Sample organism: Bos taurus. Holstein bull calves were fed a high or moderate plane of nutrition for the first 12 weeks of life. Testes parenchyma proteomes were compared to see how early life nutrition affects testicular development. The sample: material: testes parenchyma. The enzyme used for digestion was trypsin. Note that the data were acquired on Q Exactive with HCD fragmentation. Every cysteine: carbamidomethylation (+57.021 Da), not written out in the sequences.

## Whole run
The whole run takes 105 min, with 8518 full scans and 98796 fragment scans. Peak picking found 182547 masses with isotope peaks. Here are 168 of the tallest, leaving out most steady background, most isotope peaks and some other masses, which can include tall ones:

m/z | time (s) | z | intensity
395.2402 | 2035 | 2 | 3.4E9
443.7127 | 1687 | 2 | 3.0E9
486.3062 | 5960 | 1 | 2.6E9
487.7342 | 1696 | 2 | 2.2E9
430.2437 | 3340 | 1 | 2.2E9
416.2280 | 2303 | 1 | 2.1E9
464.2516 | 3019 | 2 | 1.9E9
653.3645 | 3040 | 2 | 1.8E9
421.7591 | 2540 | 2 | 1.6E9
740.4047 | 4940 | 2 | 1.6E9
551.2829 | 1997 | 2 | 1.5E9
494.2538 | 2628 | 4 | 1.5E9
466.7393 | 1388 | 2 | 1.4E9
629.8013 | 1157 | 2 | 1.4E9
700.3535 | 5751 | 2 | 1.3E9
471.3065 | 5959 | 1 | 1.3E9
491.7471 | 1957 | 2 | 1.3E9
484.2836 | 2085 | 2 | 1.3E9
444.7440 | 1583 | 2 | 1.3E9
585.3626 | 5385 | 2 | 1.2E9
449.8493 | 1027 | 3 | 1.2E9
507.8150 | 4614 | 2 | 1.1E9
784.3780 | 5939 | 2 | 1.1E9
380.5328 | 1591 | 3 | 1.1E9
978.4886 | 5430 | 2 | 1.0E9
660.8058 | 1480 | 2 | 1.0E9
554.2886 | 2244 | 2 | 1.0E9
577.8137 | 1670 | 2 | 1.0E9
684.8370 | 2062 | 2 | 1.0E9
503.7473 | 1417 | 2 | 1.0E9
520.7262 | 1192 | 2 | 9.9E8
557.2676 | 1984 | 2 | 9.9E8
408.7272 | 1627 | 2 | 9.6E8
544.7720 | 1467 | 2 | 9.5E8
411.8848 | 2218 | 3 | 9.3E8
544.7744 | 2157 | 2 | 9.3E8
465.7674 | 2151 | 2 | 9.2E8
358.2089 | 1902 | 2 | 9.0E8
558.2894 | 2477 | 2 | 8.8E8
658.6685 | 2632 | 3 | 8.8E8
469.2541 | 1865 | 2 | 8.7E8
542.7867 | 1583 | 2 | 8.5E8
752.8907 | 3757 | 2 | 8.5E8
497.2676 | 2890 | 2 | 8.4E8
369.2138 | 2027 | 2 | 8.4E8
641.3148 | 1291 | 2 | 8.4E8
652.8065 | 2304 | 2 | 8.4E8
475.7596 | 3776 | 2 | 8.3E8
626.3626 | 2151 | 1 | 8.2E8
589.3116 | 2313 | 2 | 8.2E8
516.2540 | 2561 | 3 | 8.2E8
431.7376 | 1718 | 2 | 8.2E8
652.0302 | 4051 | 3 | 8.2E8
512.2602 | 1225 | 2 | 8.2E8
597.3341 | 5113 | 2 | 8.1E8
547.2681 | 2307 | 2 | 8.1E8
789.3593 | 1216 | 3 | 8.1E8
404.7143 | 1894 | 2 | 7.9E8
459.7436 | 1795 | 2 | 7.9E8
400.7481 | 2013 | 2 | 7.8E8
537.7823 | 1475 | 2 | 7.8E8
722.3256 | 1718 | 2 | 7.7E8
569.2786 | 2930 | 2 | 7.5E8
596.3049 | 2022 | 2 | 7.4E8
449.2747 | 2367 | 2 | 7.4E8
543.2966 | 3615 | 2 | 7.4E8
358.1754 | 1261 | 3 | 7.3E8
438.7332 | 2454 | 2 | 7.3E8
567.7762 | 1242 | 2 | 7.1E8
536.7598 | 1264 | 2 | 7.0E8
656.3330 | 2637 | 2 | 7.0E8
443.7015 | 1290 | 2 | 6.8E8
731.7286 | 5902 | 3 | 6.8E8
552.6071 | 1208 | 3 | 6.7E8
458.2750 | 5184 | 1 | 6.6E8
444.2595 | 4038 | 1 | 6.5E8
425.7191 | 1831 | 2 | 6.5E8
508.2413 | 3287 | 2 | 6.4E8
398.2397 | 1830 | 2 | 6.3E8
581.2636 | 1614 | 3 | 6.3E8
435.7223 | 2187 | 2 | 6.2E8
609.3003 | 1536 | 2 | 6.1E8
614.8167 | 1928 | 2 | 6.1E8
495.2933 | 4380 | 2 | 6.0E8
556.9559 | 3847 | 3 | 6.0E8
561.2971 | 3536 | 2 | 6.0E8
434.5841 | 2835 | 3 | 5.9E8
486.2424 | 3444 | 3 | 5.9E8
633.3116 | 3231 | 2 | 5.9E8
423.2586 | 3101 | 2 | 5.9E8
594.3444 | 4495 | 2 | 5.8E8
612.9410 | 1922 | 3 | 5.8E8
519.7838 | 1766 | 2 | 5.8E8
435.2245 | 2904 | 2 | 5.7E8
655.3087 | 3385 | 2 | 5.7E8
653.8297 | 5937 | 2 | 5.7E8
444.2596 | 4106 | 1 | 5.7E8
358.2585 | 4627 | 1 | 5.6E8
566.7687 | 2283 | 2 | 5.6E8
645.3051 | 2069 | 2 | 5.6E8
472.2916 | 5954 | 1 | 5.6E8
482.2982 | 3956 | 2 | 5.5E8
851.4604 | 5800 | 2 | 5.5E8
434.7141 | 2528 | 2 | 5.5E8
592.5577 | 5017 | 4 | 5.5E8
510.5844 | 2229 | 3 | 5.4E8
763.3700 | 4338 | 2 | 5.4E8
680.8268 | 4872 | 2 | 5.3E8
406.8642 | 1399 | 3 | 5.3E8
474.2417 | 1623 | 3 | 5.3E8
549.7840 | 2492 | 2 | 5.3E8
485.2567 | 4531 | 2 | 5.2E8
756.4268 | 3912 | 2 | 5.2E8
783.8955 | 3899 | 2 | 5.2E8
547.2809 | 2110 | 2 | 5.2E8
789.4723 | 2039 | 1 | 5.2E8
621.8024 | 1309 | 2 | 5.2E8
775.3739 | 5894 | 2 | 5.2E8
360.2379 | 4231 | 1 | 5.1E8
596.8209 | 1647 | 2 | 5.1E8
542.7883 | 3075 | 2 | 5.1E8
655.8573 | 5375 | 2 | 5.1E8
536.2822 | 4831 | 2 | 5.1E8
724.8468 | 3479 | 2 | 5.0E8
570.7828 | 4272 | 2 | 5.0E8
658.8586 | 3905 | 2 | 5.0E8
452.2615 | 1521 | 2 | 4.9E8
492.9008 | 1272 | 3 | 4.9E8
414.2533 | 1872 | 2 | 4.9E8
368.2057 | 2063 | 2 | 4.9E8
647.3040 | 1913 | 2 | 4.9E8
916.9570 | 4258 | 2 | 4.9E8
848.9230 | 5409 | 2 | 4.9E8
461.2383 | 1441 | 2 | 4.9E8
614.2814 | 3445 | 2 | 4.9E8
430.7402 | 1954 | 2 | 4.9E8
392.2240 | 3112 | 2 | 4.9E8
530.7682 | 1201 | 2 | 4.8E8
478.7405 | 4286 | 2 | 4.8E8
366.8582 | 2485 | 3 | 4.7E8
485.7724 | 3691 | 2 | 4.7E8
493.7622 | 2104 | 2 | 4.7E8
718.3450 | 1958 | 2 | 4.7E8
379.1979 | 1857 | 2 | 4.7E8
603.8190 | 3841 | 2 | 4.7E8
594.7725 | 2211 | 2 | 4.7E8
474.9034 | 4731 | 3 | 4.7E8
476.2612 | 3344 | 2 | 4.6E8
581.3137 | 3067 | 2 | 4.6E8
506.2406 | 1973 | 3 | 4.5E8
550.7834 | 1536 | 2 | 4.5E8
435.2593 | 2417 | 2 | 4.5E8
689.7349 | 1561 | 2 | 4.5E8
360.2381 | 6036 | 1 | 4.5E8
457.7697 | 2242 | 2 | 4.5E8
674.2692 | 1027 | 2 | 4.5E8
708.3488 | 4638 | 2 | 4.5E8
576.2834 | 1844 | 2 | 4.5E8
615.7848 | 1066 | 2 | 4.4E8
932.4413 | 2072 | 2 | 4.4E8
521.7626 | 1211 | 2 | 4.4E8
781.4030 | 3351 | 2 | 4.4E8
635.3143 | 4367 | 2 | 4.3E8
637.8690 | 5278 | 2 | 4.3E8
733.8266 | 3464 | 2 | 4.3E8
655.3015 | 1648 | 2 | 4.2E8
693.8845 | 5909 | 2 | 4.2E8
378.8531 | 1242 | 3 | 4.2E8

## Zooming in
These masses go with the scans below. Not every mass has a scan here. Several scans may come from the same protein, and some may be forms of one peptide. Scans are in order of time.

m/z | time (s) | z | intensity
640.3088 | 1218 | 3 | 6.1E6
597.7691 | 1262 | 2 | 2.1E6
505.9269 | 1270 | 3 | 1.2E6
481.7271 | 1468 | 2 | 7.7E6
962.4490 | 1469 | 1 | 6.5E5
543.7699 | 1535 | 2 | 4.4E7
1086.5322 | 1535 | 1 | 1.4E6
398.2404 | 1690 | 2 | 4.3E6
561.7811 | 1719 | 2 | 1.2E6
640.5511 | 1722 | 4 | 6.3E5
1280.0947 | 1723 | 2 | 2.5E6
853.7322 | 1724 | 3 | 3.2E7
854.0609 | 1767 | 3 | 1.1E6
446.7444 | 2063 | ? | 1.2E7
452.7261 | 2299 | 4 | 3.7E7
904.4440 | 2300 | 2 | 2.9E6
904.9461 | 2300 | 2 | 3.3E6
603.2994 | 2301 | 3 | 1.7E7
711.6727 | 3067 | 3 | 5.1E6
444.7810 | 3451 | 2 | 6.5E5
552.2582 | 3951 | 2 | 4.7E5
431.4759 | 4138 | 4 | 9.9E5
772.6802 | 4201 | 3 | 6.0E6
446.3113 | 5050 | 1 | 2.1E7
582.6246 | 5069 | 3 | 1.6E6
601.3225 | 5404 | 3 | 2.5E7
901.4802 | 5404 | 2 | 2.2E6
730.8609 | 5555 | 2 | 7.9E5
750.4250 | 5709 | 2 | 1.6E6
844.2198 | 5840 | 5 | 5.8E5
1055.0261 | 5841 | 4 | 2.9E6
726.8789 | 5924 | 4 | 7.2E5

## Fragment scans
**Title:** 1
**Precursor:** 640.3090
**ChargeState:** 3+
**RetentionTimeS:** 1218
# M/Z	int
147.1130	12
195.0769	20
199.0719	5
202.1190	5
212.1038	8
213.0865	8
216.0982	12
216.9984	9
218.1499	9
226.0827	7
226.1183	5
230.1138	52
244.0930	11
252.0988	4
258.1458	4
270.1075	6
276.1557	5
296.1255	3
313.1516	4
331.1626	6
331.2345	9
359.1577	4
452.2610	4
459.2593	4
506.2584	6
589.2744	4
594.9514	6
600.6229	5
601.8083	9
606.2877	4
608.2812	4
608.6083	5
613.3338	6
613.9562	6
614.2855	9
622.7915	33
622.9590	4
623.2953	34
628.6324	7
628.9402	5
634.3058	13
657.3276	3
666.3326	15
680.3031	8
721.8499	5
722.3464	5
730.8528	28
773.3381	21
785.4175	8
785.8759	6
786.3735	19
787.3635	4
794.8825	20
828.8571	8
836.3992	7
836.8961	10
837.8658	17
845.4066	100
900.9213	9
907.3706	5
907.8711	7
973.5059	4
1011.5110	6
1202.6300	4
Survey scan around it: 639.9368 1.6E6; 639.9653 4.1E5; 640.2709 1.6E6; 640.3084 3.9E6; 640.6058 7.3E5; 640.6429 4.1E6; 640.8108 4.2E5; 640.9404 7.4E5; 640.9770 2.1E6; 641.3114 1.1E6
Fragment matches: y14^2 845.4066, b2 230.1138, y12^2 730.8528, y13^2 794.8825, y13-NH3^2 786.3735, y11^2 666.3326, prec-H2O^3 634.3058, y1 147.1130, y14-NH3^2 836.8961, y10^2 601.8083, y15-NH3^2 900.9213, y3 331.2345, y2 218.1499, b2-NH3 213.0865, b2-H2O 212.1038, y14-H2O^2 836.3992, y13-H2O^2 785.8759, b3 331.1626, y12-NH3^2 722.3464, a2 202.1190, y12-H2O^2 721.8499, b3-H2O 313.1516, y8 973.5059, int. TQE 359.1577, y11-H2O^2 657.3276
Match: TQTQEETQNQERDLAK
Confidence: 0.99
From: A-kinase anchoring protein 12 (AKAP12, A0A3Q1MSB2)

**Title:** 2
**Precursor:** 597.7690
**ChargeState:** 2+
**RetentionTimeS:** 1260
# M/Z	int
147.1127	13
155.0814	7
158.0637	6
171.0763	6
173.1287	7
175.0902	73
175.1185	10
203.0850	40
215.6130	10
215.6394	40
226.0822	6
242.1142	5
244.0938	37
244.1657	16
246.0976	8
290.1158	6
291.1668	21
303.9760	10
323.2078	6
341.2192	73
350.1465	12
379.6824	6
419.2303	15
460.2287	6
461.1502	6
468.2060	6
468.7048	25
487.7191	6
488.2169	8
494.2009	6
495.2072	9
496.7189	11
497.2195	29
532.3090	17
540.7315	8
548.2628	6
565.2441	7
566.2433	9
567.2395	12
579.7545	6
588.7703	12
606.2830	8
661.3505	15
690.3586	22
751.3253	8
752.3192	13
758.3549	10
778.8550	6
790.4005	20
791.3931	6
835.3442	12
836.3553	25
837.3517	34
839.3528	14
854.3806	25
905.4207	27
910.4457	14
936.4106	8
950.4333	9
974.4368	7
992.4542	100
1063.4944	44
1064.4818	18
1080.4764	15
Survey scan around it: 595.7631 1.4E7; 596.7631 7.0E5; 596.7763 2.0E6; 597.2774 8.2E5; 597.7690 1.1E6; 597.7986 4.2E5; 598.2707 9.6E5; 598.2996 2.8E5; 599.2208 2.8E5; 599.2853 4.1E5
Fragment matches: y9 992.4542, a2 175.0902, y10 1063.4944, b2 203.0850, y8 905.4207, y3 291.1668, y7 790.4005, y5 532.3090, y6 661.3505, y1 147.1127, y9-NH3^2 488.2169, y9-H2O 974.4368, int. SDEE 461.1502, b3 290.1158
Match: MASDEEIQGSK
Confidence: 0.99
From: Palladin, cytoskeletal associated protein (PALLD, A0AAA9SUI7)

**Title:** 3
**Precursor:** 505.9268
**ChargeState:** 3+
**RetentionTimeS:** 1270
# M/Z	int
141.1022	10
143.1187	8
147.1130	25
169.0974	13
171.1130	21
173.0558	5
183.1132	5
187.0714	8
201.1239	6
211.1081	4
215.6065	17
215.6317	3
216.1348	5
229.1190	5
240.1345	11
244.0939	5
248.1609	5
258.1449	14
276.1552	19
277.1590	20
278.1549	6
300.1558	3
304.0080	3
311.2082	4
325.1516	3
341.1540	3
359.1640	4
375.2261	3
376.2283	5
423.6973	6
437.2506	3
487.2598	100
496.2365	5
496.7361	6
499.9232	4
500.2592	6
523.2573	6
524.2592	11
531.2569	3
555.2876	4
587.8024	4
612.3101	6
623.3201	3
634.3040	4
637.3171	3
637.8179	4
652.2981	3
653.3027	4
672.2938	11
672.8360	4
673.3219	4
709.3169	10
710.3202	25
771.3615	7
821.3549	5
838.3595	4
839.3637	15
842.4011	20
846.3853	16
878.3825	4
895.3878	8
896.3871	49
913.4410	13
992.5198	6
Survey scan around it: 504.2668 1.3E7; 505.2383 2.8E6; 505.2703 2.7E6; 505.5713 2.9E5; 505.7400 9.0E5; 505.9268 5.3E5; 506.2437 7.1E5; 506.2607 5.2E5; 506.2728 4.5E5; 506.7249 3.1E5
Fragment matches: y1 147.1130, y8 846.3853, y8^2 423.6973, prec-H2O^3 13C 500.2592, y2 248.1609, y6 634.3040, prec-H2O^3 499.9232, y11^2 587.8024, b4-NH3 325.1516, y12^2 623.3201, b5-H2O 437.2506, y10^2 531.2569
Match: QAAALSKPDGEEATK
Confidence: 0.90
From: FYN-binding protein 2 (FYB2, F1MCE3)

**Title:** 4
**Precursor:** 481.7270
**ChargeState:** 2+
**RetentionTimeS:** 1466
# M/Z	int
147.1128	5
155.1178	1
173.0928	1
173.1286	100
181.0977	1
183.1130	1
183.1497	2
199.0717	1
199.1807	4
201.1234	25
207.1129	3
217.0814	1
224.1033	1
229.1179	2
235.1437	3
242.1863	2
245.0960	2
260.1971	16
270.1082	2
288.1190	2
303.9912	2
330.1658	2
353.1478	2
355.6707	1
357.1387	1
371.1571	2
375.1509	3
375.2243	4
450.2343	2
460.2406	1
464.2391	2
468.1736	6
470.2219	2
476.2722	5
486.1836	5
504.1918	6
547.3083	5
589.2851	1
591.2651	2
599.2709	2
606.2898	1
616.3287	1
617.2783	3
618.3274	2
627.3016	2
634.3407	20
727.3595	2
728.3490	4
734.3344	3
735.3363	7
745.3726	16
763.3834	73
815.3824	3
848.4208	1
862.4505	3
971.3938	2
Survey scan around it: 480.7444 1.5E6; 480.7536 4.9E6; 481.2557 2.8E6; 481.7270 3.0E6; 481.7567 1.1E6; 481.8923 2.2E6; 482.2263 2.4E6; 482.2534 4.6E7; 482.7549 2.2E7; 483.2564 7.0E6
Fragment matches: y1 147.1128, y6 728.3490, y7 815.3824, a2 207.1129, y4 464.2391, y5 627.3016, y6-H2O^2 355.6707
Match: FSTYTSEK
Confidence: 0.90
From: Zinc finger CCCH domain-containing protein 15 (ZC3H15, Q1RMM1)
Looks chimeric with: TVESATDIK (2+), giving b2 201.1234, y2 260.1971, b3 330.1658, y3 375.2243, y4 476.2722, y5 547.3083, b6 589.2851, y6 634.3407, y7 763.3834, y8 862.4505

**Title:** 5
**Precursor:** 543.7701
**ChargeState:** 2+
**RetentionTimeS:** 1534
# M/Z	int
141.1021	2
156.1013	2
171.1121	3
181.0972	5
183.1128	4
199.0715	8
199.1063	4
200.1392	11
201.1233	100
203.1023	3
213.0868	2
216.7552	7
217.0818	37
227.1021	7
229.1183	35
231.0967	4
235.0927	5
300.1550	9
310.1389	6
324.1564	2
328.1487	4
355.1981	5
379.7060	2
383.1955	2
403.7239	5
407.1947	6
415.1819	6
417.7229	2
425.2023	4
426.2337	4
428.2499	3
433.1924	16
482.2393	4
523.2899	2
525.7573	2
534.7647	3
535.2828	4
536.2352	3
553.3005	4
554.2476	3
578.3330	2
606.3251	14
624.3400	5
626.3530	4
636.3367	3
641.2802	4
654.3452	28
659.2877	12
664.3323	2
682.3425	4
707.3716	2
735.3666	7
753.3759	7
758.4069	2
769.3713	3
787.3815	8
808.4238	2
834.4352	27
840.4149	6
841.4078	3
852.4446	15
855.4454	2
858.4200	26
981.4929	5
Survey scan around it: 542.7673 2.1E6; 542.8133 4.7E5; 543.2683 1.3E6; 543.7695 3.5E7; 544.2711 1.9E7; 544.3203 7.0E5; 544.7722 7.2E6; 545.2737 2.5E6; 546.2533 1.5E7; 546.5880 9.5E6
Fragment matches: a2 201.1233, y2-H2O 217.0818, b2 229.1183, b6 654.3452, b8-H2O 834.4352, y8 858.4200, y4 433.1924, b8 852.4446, y6 659.2877, int. AK 200.1392, b3 300.1550, y7 787.3815, int. PE 227.1021, y8-H2O 840.4149, int. EPT-H2O 310.1389, y4-H2O 415.1819, y2 235.0927, b9 981.4929, int. KPE 355.1981, int. PT-H2O 181.0972, int. PT 199.1063, y6-H2O 641.2802, b9-H2O^2 482.2393, int. EPT 328.1487, int. AKPE 426.2337, int. PEPT 425.2023, a6 626.3530, int. TE 231.0967, int. PEPTE 554.2476, b6-H2O 636.3367, prec-H2O^2 534.7647, b4 428.2499, int. TE-CO 203.1023, y7-H2O 769.3713, int. PT-CO 171.1121, int. PEP 324.1564, b8-H2O^2 417.7229, int. TE-H2O 213.0868
Match: DLAKPEPTES
Confidence: 0.99
From: A-kinase anchoring protein 12 (AKAP12, A0A3Q1MSB2)

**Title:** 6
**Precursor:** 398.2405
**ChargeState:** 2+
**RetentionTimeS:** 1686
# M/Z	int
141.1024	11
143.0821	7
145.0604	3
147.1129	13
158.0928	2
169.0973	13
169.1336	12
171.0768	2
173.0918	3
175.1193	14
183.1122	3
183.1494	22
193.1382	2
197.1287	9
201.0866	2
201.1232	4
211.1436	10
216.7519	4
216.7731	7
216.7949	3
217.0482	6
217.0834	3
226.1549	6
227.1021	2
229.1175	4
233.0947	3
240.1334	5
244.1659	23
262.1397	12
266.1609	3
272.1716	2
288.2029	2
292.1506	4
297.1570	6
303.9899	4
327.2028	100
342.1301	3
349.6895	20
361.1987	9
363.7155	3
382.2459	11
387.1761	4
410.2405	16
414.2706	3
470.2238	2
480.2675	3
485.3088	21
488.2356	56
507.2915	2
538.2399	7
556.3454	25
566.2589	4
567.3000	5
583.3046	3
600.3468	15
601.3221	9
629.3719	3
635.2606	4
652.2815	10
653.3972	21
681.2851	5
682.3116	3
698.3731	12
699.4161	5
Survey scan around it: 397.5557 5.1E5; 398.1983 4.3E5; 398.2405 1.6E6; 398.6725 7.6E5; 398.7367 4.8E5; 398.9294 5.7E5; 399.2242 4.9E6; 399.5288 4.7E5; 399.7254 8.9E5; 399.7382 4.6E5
Fragment matches: y7^2 327.2028, y6 556.3454, y2 244.1659, y5 485.3088, y7 653.3972, int. PAAGL 410.2405, y1 147.1129, b2 143.0821, y2-H2O 226.1549, int. PAAG 297.1570, b3 240.1334, y4 414.2706, int. PAAGLP 507.2915
Match: AAPAAGLPK
Confidence: 0.99
From: Palladin, cytoskeletal associated protein (PALLD, A0AAA9SUI7)

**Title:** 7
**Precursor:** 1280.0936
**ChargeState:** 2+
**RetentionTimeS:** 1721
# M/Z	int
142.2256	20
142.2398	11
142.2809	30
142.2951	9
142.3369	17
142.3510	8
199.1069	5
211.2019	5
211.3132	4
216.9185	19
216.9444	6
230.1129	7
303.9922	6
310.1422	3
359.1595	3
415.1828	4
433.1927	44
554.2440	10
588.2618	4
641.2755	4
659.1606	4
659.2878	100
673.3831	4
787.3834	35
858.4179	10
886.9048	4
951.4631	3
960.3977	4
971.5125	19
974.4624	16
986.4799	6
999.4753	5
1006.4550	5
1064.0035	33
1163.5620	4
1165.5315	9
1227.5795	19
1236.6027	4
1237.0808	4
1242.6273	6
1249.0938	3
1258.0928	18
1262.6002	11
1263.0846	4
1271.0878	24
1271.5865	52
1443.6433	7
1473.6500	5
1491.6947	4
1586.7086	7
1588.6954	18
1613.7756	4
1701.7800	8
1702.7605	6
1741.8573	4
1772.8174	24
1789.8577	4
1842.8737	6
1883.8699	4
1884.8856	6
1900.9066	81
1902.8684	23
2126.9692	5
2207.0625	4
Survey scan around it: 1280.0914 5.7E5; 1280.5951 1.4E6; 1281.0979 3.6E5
Relative to scan 1, the neutral mass is about 640.27 Da heavier. Recurring here: that scan's b2. Moved by the same mass, divided by the ion's charge: scan 1's y1 to 787.3834 (y7 here), y2 to 858.4179 (y8 here), y3 to 971.5125 (y9 here), y8 to 1613.7756 (y14 here), y11^2 to 986.4799 (y17^2 here).
Fragment matches: y6 659.2878, b16 1900.9066, prec-NH3^2 1271.5865, y4 433.1927, y7 787.3834, b18^2 1064.0035, prec-H2O^2 1271.0878, b15 1772.8174, y9 971.5125, b21^2 1227.5795, b13 1588.6954, int. PEPTE 554.2440, y8 858.4179, y20^2 1165.5315, b14 1701.7800, b2 230.1129, y16 1842.8737, y11 1242.6273, y17^2 986.4799, b16-NH3 13C 1884.8856, b18 2126.9692, b12 1473.6500, b17^2 999.4753, int. PT 199.1069, y6-H2O 641.2755, y14 1613.7756, b16-NH3 1883.8699, b15^2 886.9048, y15 1741.8573, y4-H2O 415.1828, b5 588.2618, b19-NH3 2207.0625
Match: TQTQEETQNQERDLAKPEPTES
Confidence: 0.99
From: A-kinase anchoring protein 12 (AKAP12, A0A3Q1MSB2)

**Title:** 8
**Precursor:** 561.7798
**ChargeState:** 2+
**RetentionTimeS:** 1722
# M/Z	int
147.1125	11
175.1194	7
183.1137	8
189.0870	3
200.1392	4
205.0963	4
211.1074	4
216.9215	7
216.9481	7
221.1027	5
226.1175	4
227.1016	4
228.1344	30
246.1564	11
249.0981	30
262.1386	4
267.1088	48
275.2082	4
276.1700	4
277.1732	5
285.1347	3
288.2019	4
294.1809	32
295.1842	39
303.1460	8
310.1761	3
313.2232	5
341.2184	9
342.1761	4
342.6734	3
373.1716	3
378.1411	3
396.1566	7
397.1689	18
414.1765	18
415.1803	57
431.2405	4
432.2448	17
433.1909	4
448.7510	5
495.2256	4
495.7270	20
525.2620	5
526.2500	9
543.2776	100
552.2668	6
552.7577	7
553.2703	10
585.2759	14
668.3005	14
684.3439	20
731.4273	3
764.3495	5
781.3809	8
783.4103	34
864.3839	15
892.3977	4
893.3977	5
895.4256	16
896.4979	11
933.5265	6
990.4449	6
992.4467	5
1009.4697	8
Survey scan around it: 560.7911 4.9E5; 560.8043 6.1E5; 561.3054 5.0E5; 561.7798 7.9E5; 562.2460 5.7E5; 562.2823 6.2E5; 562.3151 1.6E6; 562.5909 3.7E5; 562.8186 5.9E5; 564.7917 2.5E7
Fragment matches: b2 228.1344, y7 895.4256, y5 668.3005, y4 553.2703, y8 1009.4697, y6 781.3809, y1 175.1194, y8-NH3 992.4467, y6-NH3 764.3495, b3 342.1761, a2 200.1392, b2-NH3 211.1074
Match: INNIDNTYR
Confidence: 0.99
From: tRNA (guanine(37)-N(1))-methyltransferase (TRMT5, Q3MHN8)
Looks chimeric with: GAVIVVSHDAR (2+), giving y2 246.1564, b4 341.2184, y5 585.2759, y6 684.3439, y7 783.4103, y8 896.4979

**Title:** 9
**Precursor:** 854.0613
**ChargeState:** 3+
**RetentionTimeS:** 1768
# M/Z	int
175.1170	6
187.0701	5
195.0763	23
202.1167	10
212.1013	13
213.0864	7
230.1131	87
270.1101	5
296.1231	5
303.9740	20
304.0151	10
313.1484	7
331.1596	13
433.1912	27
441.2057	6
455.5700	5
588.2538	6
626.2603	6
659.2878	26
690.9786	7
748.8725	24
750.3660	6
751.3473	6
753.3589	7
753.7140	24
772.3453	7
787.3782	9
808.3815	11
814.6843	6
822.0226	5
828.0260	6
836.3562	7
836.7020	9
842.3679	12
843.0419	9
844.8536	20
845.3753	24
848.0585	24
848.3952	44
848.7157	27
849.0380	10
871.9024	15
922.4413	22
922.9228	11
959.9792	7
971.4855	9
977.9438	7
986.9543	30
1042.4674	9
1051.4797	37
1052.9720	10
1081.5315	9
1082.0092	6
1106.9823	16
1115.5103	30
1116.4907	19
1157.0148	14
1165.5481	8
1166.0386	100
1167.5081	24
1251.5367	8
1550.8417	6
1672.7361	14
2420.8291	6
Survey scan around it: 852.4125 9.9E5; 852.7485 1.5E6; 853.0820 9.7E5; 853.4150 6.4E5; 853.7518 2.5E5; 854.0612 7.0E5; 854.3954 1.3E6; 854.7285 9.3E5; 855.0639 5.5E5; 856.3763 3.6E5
Compared with scan 7, the neutral mass is about 0.99 Da heavier. Recurring here: that scan's b2, b5, y4, y6 and y7. Moved by the same mass, divided by the ion's charge: scan 7's y17^2 to 986.9543, y20^2 to 1166.0386.
Fragment matches: y20^2 1166.0386, b2 230.1131, prec-NH3^3 848.3952, y18^2 1051.4797, y17^2 986.9543, y19^2 1115.5103, y4 433.1912, y6 659.2878, prec-H2O^3 848.0585, y16^2 922.4413, y19-NH3^2 1106.9823, y15^2 871.9024, y20-H2O^2 1157.0148, b2-H2O 212.1013, b3 331.1596, a2 202.1167, y18-H2O^2 1042.4674, y9 971.4855, y7 787.3782, b3-H2O 313.1484, y17-H2O^2 977.9438, b2-NH3 213.0864, y13^2 750.3660, b4-H2O 441.2057, b5 588.2538
Match: TQTQEETQN[Deamidated]QERDLAKPEPTES
Confidence: 0.75
Other candidates: TQTQEETQ[Deamidated]NQERDLAKPEPTES [0.20]
From: A-kinase anchoring protein 12 (AKAP12, A0A3Q1MSB2)

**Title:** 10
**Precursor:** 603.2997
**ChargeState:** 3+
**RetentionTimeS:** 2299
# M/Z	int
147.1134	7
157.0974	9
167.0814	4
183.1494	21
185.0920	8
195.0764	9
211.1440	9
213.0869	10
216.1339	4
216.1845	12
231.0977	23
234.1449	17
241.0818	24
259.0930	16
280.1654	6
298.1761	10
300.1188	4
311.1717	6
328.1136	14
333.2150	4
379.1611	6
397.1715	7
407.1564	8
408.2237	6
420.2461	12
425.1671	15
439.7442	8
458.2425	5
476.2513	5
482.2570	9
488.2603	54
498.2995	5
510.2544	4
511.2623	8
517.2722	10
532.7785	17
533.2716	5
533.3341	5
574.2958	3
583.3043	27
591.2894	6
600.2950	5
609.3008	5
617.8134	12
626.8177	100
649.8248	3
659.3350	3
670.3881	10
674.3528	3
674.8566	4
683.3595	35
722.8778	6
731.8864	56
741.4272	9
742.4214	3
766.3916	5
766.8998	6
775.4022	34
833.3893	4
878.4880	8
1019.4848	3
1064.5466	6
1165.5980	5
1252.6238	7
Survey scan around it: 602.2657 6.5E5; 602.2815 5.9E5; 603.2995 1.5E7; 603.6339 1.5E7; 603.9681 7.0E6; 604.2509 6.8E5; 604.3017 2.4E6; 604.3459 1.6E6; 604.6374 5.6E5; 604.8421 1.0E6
Fragment matches: y12^2 626.8177, y14^2 731.8864, y14^3 488.2603, y13^2 683.3595, y15^2 775.4022, y11^2 583.3043, b2-H2O 241.0818, a2 231.0977, int. PL-CO 183.1494, y2 234.1449, y10^2 532.7785, b2 259.0930, b4-H2O 425.1671, b3-H2O 328.1136, y4 420.2461, y12-H2O^2 617.8134, y6 670.3881, y15^3 517.2722, int. SPL 298.1761, int. PL 211.1440, int. SP-CO 157.0974, y7 741.4272, y8 878.4880, y8^2 439.7442, int. SP 185.0920, y12 1252.6238, y1 147.1134, y14-H2O^2 722.8778, int. SPL-H2O 280.1654, y10 1064.5466, y15-H2O^2 13C 766.8998, y5 533.3341, y15-H2O^2 766.3916, y11 1165.5980, y3 333.2150, y2-H2O 216.1339, y13-H2O^2 13C 674.8566, int. SP-H2O 167.0814, y13-H2O^2 674.3528, y11-H2O^2 574.2958
Match: EESPLSTGEHAHLSVSK
Confidence: 0.99
From: A-kinase anchoring protein 12 (AKAP12, A0A3Q1MSB2)

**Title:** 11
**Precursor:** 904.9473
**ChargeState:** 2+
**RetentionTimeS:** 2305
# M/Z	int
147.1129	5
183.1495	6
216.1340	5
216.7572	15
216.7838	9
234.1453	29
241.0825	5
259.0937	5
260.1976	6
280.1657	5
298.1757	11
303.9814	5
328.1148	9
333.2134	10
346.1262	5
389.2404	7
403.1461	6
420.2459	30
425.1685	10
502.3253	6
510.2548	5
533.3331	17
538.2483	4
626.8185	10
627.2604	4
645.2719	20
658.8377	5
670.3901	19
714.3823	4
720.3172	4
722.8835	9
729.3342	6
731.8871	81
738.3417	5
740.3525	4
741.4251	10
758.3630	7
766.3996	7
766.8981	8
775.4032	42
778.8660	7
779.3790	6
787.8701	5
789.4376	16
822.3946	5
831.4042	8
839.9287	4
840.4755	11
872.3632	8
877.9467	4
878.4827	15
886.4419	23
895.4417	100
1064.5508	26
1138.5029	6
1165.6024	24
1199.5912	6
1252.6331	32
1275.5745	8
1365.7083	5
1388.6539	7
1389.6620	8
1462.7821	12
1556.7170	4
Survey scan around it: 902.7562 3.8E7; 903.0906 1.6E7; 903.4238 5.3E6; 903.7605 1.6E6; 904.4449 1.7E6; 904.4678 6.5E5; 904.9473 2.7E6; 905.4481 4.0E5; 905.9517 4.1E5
Fragment matches: prec-H2O^2 895.4417, y14^2 731.8871, y15^2 775.4032, y12 1252.6331, y4 420.2459, y2 234.1453, y10 1064.5508, y11 1165.6024, y6 670.3901, y5 533.3331, y8 878.4827, y14 1462.7821, int. SPL 298.1757, y12^2 626.8185, y7 741.4251, y3 333.2134, b4-H2O 425.1685, y14-H2O^2 722.8835, b3-H2O 328.1148, b16^2 831.4042, b12 1275.5745, y15-NH3^2 766.8981, b13 13C 1389.6620, b13 1388.6539, b15-H2O^2 778.8660, y15-H2O^2 766.3996, b14-H2O^2 729.3342, b11 1138.5029, int. SPL-H2O 280.1657, b2 259.0937, b16-H2O^2 822.3946, b3 346.1262, b2-H2O 241.0825, y13 1365.7083, b14^2 738.3417, b15^2 787.8701, y2-H2O 216.1340, y1 147.1129, b15-H2O 1556.7170, b5-H2O 538.2483, y16^2 839.9287
Match: EESPLSTGEHAHLSVSK isolated at M+1
Confidence: 0.99
From: A-kinase anchoring protein 12 (AKAP12, A0A3Q1MSB2)

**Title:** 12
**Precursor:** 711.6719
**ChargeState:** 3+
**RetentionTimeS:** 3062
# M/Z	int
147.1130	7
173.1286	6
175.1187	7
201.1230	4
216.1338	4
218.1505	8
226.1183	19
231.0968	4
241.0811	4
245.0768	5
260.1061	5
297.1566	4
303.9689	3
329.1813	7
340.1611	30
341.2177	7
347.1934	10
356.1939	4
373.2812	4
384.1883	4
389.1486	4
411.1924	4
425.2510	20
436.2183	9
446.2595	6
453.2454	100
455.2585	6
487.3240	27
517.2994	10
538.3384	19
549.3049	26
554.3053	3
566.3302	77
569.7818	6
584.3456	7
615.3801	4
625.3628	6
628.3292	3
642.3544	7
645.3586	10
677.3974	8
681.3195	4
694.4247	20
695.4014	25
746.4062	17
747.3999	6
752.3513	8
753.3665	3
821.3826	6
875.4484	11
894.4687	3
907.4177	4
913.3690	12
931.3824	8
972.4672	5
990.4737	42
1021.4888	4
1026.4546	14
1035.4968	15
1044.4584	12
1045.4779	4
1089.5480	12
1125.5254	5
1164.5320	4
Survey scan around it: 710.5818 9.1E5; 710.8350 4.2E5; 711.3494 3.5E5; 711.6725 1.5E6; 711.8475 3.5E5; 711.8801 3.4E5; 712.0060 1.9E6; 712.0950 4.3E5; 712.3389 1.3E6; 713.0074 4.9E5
Fragment matches: y9 990.4737, y7 746.4062, b9-H2O 1026.4546, b8-H2O 913.3690, y10 1089.5480, y8 875.4484, y6 645.3586, y5 517.2994, y3 347.1934, y2 218.1505, b8 931.3824, y3-H2O 329.1813, y1 147.1130, y4 446.2595, y9-H2O 972.4672, b10-H2O 1125.5254, a2 231.0968, b2-H2O 241.0811, y2-NH3 201.1230, y6-NH3 628.3292
Match: EESKPQ[Deamidated]ACLVDETQAVEAK
Confidence: 0.80
From: A-kinase anchoring protein 12 (AKAP12, A0A3Q1MSB2), if the peptide is right

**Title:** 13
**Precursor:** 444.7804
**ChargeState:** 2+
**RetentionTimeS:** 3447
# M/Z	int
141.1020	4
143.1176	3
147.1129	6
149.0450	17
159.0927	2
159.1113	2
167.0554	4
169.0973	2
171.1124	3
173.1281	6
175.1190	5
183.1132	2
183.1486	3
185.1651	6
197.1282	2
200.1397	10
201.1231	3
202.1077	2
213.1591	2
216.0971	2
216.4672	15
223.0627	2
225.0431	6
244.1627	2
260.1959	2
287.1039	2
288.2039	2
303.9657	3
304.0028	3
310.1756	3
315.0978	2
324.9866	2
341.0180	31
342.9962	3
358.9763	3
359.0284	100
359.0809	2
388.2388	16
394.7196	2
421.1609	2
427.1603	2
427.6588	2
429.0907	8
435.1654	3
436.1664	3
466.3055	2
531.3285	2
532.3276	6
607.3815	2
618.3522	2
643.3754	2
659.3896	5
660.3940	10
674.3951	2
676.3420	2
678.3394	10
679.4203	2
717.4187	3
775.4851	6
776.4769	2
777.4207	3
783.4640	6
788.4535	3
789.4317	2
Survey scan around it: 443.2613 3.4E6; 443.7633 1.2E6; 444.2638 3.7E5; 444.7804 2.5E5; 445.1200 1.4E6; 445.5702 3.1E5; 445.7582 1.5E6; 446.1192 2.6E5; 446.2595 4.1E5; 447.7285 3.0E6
Fragment matches: y7^2 388.2388, y1 147.1129, y2 310.1756, a2 183.1486, b5 466.3055, y5 607.3815
Match: IPAAILYK
Confidence: 0.90
From: tRNA (guanine(37)-N(1))-methyltransferase (TRMT5, Q3MHN8)

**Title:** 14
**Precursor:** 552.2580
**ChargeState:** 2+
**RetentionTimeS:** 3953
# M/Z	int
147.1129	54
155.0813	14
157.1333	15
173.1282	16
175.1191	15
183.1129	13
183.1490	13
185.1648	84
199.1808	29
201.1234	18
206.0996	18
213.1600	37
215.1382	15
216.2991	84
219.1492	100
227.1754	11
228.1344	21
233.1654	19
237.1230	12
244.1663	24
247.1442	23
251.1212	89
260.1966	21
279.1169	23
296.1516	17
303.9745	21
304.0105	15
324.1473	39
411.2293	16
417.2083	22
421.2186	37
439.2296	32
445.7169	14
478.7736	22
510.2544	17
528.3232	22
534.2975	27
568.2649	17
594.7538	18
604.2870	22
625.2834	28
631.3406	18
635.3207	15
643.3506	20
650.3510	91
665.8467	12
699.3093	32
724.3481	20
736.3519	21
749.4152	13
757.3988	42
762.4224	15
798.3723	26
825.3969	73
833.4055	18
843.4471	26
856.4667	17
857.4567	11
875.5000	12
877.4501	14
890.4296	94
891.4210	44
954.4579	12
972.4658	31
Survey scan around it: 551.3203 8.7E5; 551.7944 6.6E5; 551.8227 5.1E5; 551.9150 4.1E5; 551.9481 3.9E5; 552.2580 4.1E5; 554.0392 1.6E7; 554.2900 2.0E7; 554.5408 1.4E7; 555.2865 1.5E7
Fragment matches: a2 251.1212, y7 825.3969, y1 147.1129, y8 972.4658, y5 625.2834, b2 279.1169, y6 724.3481, y4 510.2544, y8-H2O 954.4579
Match: MFTVDSFEK
Confidence: 0.99
From: tRNA (guanine(37)-N(1))-methyltransferase (TRMT5, Q3MHN8)

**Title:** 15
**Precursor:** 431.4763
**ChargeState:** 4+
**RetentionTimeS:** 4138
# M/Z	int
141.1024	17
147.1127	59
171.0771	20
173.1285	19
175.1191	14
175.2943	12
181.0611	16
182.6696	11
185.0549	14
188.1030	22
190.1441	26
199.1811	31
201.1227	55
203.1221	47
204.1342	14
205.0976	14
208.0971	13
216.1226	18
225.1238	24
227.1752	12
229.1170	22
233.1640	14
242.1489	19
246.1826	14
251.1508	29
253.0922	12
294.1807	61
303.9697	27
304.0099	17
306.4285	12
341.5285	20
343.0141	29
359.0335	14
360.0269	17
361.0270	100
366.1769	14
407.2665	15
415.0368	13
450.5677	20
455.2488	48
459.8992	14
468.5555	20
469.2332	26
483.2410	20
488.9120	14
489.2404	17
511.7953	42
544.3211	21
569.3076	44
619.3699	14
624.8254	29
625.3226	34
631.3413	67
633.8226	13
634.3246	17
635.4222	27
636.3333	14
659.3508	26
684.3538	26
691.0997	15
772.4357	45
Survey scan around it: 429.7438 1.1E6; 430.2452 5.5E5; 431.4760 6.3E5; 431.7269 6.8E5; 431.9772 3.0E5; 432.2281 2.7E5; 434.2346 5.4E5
Fragment matches: y2 294.1807, y1 147.1127, y7^2 455.2488, y6 772.4357, y9^2 569.3076, y8^2 511.7953, y10-NH3^2 625.3226, y10-H2O^2 624.8254, y5 659.3508, y11^2 684.3538, b2-NH3 225.1238, y4 544.3211, y8^3 341.5285, b2 242.1489, y10^2 13C 634.3246, y3 407.2665, int. DLH 366.1769, y3^2 204.1342, y10^2 633.8226
Match: LQNTEDLHLDHLFK
Confidence: 0.99
From: FYN-binding protein 2 (FYB2, F1MCE3)

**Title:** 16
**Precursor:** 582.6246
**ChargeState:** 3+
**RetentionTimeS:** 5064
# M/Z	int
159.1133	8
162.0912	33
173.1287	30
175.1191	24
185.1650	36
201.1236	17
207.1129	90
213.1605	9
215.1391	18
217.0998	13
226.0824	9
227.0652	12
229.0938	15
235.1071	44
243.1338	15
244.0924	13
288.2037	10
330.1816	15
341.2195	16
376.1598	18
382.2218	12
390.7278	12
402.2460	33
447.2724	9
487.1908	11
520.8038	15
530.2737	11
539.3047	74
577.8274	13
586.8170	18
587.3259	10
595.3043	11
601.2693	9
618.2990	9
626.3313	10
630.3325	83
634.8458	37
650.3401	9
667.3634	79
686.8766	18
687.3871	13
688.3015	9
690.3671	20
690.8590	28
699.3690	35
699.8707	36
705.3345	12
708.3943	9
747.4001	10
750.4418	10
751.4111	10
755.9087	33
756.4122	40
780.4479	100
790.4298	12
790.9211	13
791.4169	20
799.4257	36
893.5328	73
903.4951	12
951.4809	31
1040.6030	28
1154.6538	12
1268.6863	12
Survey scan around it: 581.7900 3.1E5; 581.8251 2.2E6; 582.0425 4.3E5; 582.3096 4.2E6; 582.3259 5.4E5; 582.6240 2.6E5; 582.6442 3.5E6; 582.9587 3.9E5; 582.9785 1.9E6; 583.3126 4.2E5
Fragment matches: y10^2 630.3325, y1 175.1191, y11^2 686.8766, y9^2 586.8170, b2-H2O 227.0652, y8^2 530.2737
Match: EDEISLEDLIERER
Confidence: 0.90
From: Zinc finger CCCH domain-containing protein 15 (ZC3H15, Q1RMM1)
Looks chimeric with: FSLENNFLLQHNIR (3+), giving b2 235.1071, y2 288.2037, y3 402.2460, y4 539.3047, y5 667.3634, y6 780.4479, y7 893.5328, y8 1040.6030, y10 1268.6863

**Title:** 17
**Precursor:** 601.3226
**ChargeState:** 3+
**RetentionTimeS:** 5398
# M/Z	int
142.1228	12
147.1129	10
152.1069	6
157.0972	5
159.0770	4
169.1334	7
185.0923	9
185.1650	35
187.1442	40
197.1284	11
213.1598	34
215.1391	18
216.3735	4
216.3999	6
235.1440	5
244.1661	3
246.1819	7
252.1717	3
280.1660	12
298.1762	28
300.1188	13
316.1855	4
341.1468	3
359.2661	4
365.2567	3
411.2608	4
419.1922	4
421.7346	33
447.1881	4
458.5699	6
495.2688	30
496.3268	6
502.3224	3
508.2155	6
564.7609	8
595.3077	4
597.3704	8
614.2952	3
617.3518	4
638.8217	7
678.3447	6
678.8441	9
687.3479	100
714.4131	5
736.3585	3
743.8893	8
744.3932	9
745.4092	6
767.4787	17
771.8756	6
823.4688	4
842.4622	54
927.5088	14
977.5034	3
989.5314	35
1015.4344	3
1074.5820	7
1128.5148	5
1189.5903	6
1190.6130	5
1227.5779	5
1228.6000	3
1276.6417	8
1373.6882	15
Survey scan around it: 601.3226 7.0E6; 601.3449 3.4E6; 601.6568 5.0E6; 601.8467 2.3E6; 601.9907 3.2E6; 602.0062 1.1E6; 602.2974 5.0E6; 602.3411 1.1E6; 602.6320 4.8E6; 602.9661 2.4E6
Fragment matches: y12^2 687.3479, a2 187.1442, int. LV-CO 185.1650, int. LV 213.1598, b3-H2O 298.1762, b2 215.1391, y7 767.4787, y12 1373.6882, y8 927.5088, int. PSD 300.1188, b2-H2O 197.1284, y1 147.1129, int. PS 185.0923, y12-H2O^2 13C 678.8441, y13^2 13C 744.3932, y5 597.3704, y13^2 743.8893, y11 1276.6417, y9 1074.5820, y2 246.1819, y11^2 638.8217, y4 496.3268, y12-H2O^2 678.3447, int. PS-CO 157.0972, b3 316.1855, y3 359.2661, b4-H2O 411.2608, int. PSDF 447.1881, y10^2 595.3077
Match: LTTLPSDFCGLTHLVK
Confidence: 0.99
From: Leucine-rich repeat-containing protein 59 (LRRC59, Q5E9X4)

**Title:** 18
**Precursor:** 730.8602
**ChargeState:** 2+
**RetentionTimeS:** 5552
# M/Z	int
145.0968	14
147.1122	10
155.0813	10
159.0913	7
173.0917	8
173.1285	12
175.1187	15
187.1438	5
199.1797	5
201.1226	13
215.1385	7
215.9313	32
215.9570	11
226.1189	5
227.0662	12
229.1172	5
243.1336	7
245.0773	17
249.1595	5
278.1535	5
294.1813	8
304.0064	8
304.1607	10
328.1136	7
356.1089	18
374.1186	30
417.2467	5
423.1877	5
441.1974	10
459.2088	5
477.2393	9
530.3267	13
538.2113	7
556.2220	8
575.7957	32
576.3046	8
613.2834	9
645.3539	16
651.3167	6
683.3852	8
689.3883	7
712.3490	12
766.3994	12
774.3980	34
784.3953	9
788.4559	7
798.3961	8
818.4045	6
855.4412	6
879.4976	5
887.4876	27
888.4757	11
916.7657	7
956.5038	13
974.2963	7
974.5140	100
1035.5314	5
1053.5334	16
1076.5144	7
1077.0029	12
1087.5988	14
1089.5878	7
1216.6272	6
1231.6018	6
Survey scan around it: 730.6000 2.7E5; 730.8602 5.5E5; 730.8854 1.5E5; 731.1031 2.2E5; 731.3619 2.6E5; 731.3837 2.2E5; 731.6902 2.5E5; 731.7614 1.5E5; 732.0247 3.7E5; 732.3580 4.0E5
Fragment matches: y8 974.5140, y6 774.3980, b3 374.1186, y7 887.4876, b3-H2O 356.1089, b2 245.0773, y5 645.3539, y1 175.1187, y9 1087.5988, y4 530.3267, int. IS 201.1226, y8-H2O 956.5038, b2-H2O 227.0662, int. IS-CO 173.1285, y2 304.1607, b5-H2O 556.2220, int. EI-CO 215.1385, int. EI 243.1336, y10 1216.6272, y3 417.2467, int. DL 229.1172
Match: EDEISLEDLIER
Confidence: 0.99
From: Zinc finger CCCH domain-containing protein 15 (ZC3H15, Q1RMM1)

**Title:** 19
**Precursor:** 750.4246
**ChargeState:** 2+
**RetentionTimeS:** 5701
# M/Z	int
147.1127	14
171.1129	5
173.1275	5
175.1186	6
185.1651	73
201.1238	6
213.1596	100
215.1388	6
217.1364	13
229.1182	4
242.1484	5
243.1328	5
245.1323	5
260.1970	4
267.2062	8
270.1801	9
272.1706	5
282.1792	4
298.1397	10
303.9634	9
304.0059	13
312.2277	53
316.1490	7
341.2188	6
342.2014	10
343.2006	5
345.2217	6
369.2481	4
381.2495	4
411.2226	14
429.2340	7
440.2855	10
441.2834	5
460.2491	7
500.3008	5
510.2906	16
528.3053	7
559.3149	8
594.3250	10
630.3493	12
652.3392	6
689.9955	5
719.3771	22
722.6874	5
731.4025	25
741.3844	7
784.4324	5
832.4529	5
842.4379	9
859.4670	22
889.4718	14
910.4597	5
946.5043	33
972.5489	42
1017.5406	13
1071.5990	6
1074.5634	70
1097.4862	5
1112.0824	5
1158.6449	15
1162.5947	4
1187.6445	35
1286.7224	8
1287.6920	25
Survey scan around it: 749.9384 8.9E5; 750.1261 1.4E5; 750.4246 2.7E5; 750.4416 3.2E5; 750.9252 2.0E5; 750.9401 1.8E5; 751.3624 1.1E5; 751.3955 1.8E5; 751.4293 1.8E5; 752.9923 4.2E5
Fragment matches: b2 213.1596, a2 185.1651, y9 972.5489, y7 731.4025, y12 1287.6920, y8 859.4670, b5-H2O 510.2906, y11 1158.6449, b4-H2O 411.2226, y6 630.3493, int. VES-H2O 298.1397, b3 342.2014, y8-NH3 842.4379, y5 559.3149, b4 429.2340, int. VES 316.1490, b5 528.3053, y4 460.2491, int. VE-CO 201.1238, y3 345.2217, y10 1071.5990, int. VIQ 341.2188, y2-H2O 171.1129, int. IQ 242.1484, int. VE 229.1182
Match: LVESVIQTAVDRLG
Confidence: 0.99
From: A-kinase anchoring protein 12 (AKAP12, A0A3Q1MSB2)

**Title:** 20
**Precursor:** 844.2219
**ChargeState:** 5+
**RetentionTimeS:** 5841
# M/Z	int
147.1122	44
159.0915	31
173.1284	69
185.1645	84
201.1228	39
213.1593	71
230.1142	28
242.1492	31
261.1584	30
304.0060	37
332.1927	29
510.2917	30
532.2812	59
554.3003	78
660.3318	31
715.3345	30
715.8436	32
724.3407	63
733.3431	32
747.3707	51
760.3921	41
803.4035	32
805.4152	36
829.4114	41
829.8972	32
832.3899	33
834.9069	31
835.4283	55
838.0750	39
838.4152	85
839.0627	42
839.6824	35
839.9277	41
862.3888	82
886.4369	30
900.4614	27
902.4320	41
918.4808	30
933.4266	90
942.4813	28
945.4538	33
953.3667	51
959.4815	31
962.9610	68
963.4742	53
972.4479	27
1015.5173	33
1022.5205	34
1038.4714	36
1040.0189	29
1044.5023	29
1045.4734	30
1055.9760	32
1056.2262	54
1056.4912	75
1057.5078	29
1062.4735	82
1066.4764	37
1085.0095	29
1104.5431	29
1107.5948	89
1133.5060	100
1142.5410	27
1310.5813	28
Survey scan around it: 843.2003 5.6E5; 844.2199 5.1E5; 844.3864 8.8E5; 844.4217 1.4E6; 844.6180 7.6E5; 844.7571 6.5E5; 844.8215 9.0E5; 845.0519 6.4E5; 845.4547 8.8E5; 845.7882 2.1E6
Fragment matches: y11 1133.5060, y9 933.4266, a2 185.1645, y10 1062.4735, y8 862.3888, b2 213.1593, y7 747.3707, y1 147.1122, y6 660.3318, b5-H2O 510.2917, y3 332.1927
Match: LVESVIQTAVDRLGSTEETATDVQTQAQLAEADSQEAGQK
Confidence: 0.90
From: A-kinase anchoring protein 12 (AKAP12, A0A3Q1MSB2)

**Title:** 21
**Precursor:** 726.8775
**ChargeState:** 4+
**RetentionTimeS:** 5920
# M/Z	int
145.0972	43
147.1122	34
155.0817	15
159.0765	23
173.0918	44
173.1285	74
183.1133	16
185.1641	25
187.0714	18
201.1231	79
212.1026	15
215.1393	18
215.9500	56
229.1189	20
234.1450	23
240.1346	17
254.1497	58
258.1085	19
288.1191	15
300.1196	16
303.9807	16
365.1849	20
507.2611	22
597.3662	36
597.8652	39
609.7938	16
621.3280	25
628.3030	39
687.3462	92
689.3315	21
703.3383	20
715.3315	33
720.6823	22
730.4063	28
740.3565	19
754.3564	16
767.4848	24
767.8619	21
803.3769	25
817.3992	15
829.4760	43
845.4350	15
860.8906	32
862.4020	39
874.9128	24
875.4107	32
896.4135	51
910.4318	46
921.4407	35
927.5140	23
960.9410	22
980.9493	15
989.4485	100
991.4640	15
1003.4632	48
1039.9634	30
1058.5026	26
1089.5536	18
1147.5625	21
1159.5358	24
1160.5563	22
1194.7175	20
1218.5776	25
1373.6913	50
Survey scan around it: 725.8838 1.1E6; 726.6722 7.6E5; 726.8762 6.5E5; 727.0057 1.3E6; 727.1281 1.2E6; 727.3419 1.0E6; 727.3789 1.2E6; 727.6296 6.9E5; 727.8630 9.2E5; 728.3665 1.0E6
Fragment matches: y12^2 687.3462, b3-H2O 254.1497, y12 1373.6913, b2 173.0918, a2 145.0972, y5 597.3662, y1 147.1122, y7 767.4848, y8 927.5140, int. PSD 300.1196, b2-H2O 155.0817
Match: ATVLDLSCN[Deamidated]KLTTLPSDFCGLTHLVK
Confidence: 0.40
From: Leucine-rich repeat-containing protein 59 (LRRC59, Q5E9X4), if the peptide is right

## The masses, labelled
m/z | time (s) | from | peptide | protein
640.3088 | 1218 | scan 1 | TQTQEETQNQERDLAK | AKAP12
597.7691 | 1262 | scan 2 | MASDEEIQGSK | PALLD
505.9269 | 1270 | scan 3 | QAAALSKPDGEEATK | FYB2
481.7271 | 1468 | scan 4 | FSTYTSEK | ZC3H15
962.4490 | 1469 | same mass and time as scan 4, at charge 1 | FSTYTSEK | ZC3H15
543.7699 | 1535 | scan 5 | DLAKPEPTES | AKAP12
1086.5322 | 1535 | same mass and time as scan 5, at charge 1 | DLAKPEPTES | AKAP12
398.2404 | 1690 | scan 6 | AAPAAGLPK | PALLD
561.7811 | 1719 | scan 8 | INNIDNTYR | TRMT5
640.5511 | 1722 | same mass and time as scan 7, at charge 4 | TQTQEETQNQERDLAKPEPTES | AKAP12
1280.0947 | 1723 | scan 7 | TQTQEETQNQERDLAKPEPTES | AKAP12
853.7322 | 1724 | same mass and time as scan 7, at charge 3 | TQTQEETQNQERDLAKPEPTES | AKAP12
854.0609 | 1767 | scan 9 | TQTQEETQN[Deamidated]QERDLAKPEPTES (site uncertain) | AKAP12
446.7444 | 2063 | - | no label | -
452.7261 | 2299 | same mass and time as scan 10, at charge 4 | EESPLSTGEHAHLSVSK | AKAP12
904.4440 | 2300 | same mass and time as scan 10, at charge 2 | EESPLSTGEHAHLSVSK | AKAP12
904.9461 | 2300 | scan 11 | EESPLSTGEHAHLSVSK isolated at M+1 | AKAP12
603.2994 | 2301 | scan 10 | EESPLSTGEHAHLSVSK | AKAP12
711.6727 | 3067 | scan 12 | EESKPQ[Deamidated]ACLVDETQAVEAK (uncertain) | AKAP12, if the peptide is right
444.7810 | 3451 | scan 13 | IPAAILYK | TRMT5
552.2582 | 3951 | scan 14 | MFTVDSFEK | TRMT5
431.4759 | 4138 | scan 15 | LQNTEDLHLDHLFK | FYB2
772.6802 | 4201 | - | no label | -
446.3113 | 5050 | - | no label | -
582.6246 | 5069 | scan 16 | EDEISLEDLIERER | ZC3H15
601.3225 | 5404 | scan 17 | LTTLPSDFCGLTHLVK | LRRC59
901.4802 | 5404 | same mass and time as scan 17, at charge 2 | LTTLPSDFCGLTHLVK | LRRC59
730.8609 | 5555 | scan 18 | EDEISLEDLIER | ZC3H15
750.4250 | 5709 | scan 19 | LVESVIQTAVDRLG | AKAP12
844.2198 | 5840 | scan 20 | LVESVIQTAVDRLGSTEETATDVQTQAQLAEADSQEAGQK | AKAP12
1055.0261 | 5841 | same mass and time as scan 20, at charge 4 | LVESVIQTAVDRLGSTEETATDVQTQAQLAEADSQEAGQK | AKAP12
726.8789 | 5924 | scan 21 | ATVLDLSCN[Deamidated]KLTTLPSDFCGLTHLVK (only a guess) | LRRC59, if the peptide is right

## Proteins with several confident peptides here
- Scans 1, 5, 7, 9, 10, 11, 19 and 20: 6 peptides of A-kinase anchoring protein 12 (AKAP12, A0A3Q1MSB2). These scans cover residues 1512-1551, 1580-1596 and 1719-1740 of its 1740 residues. Scan 12 may belong here too.
- Scans 2 and 6: 2 peptides of Palladin, cytoskeletal associated protein (PALLD, A0AAA9SUI7). These scans cover residues 123-131 and 139-149 of its 631 residues.
- Scans 3 and 15: 2 peptides of FYN-binding protein 2 (FYB2, F1MCE3). These scans cover residues 369-383 and 467-480 of its 756 residues.
- Scans 4, 16 and 18: 3 peptides of Zinc finger CCCH domain-containing protein 15 (ZC3H15, Q1RMM1). These scans cover residues 227-240 and 355-362 of its 426 residues.
- Scans 8, 13 and 14: 3 peptides of tRNA (guanine(37)-N(1))-methyltransferase (TRMT5, Q3MHN8). These scans cover residues 143-151, 238-246 and 467-474 of its 497 residues.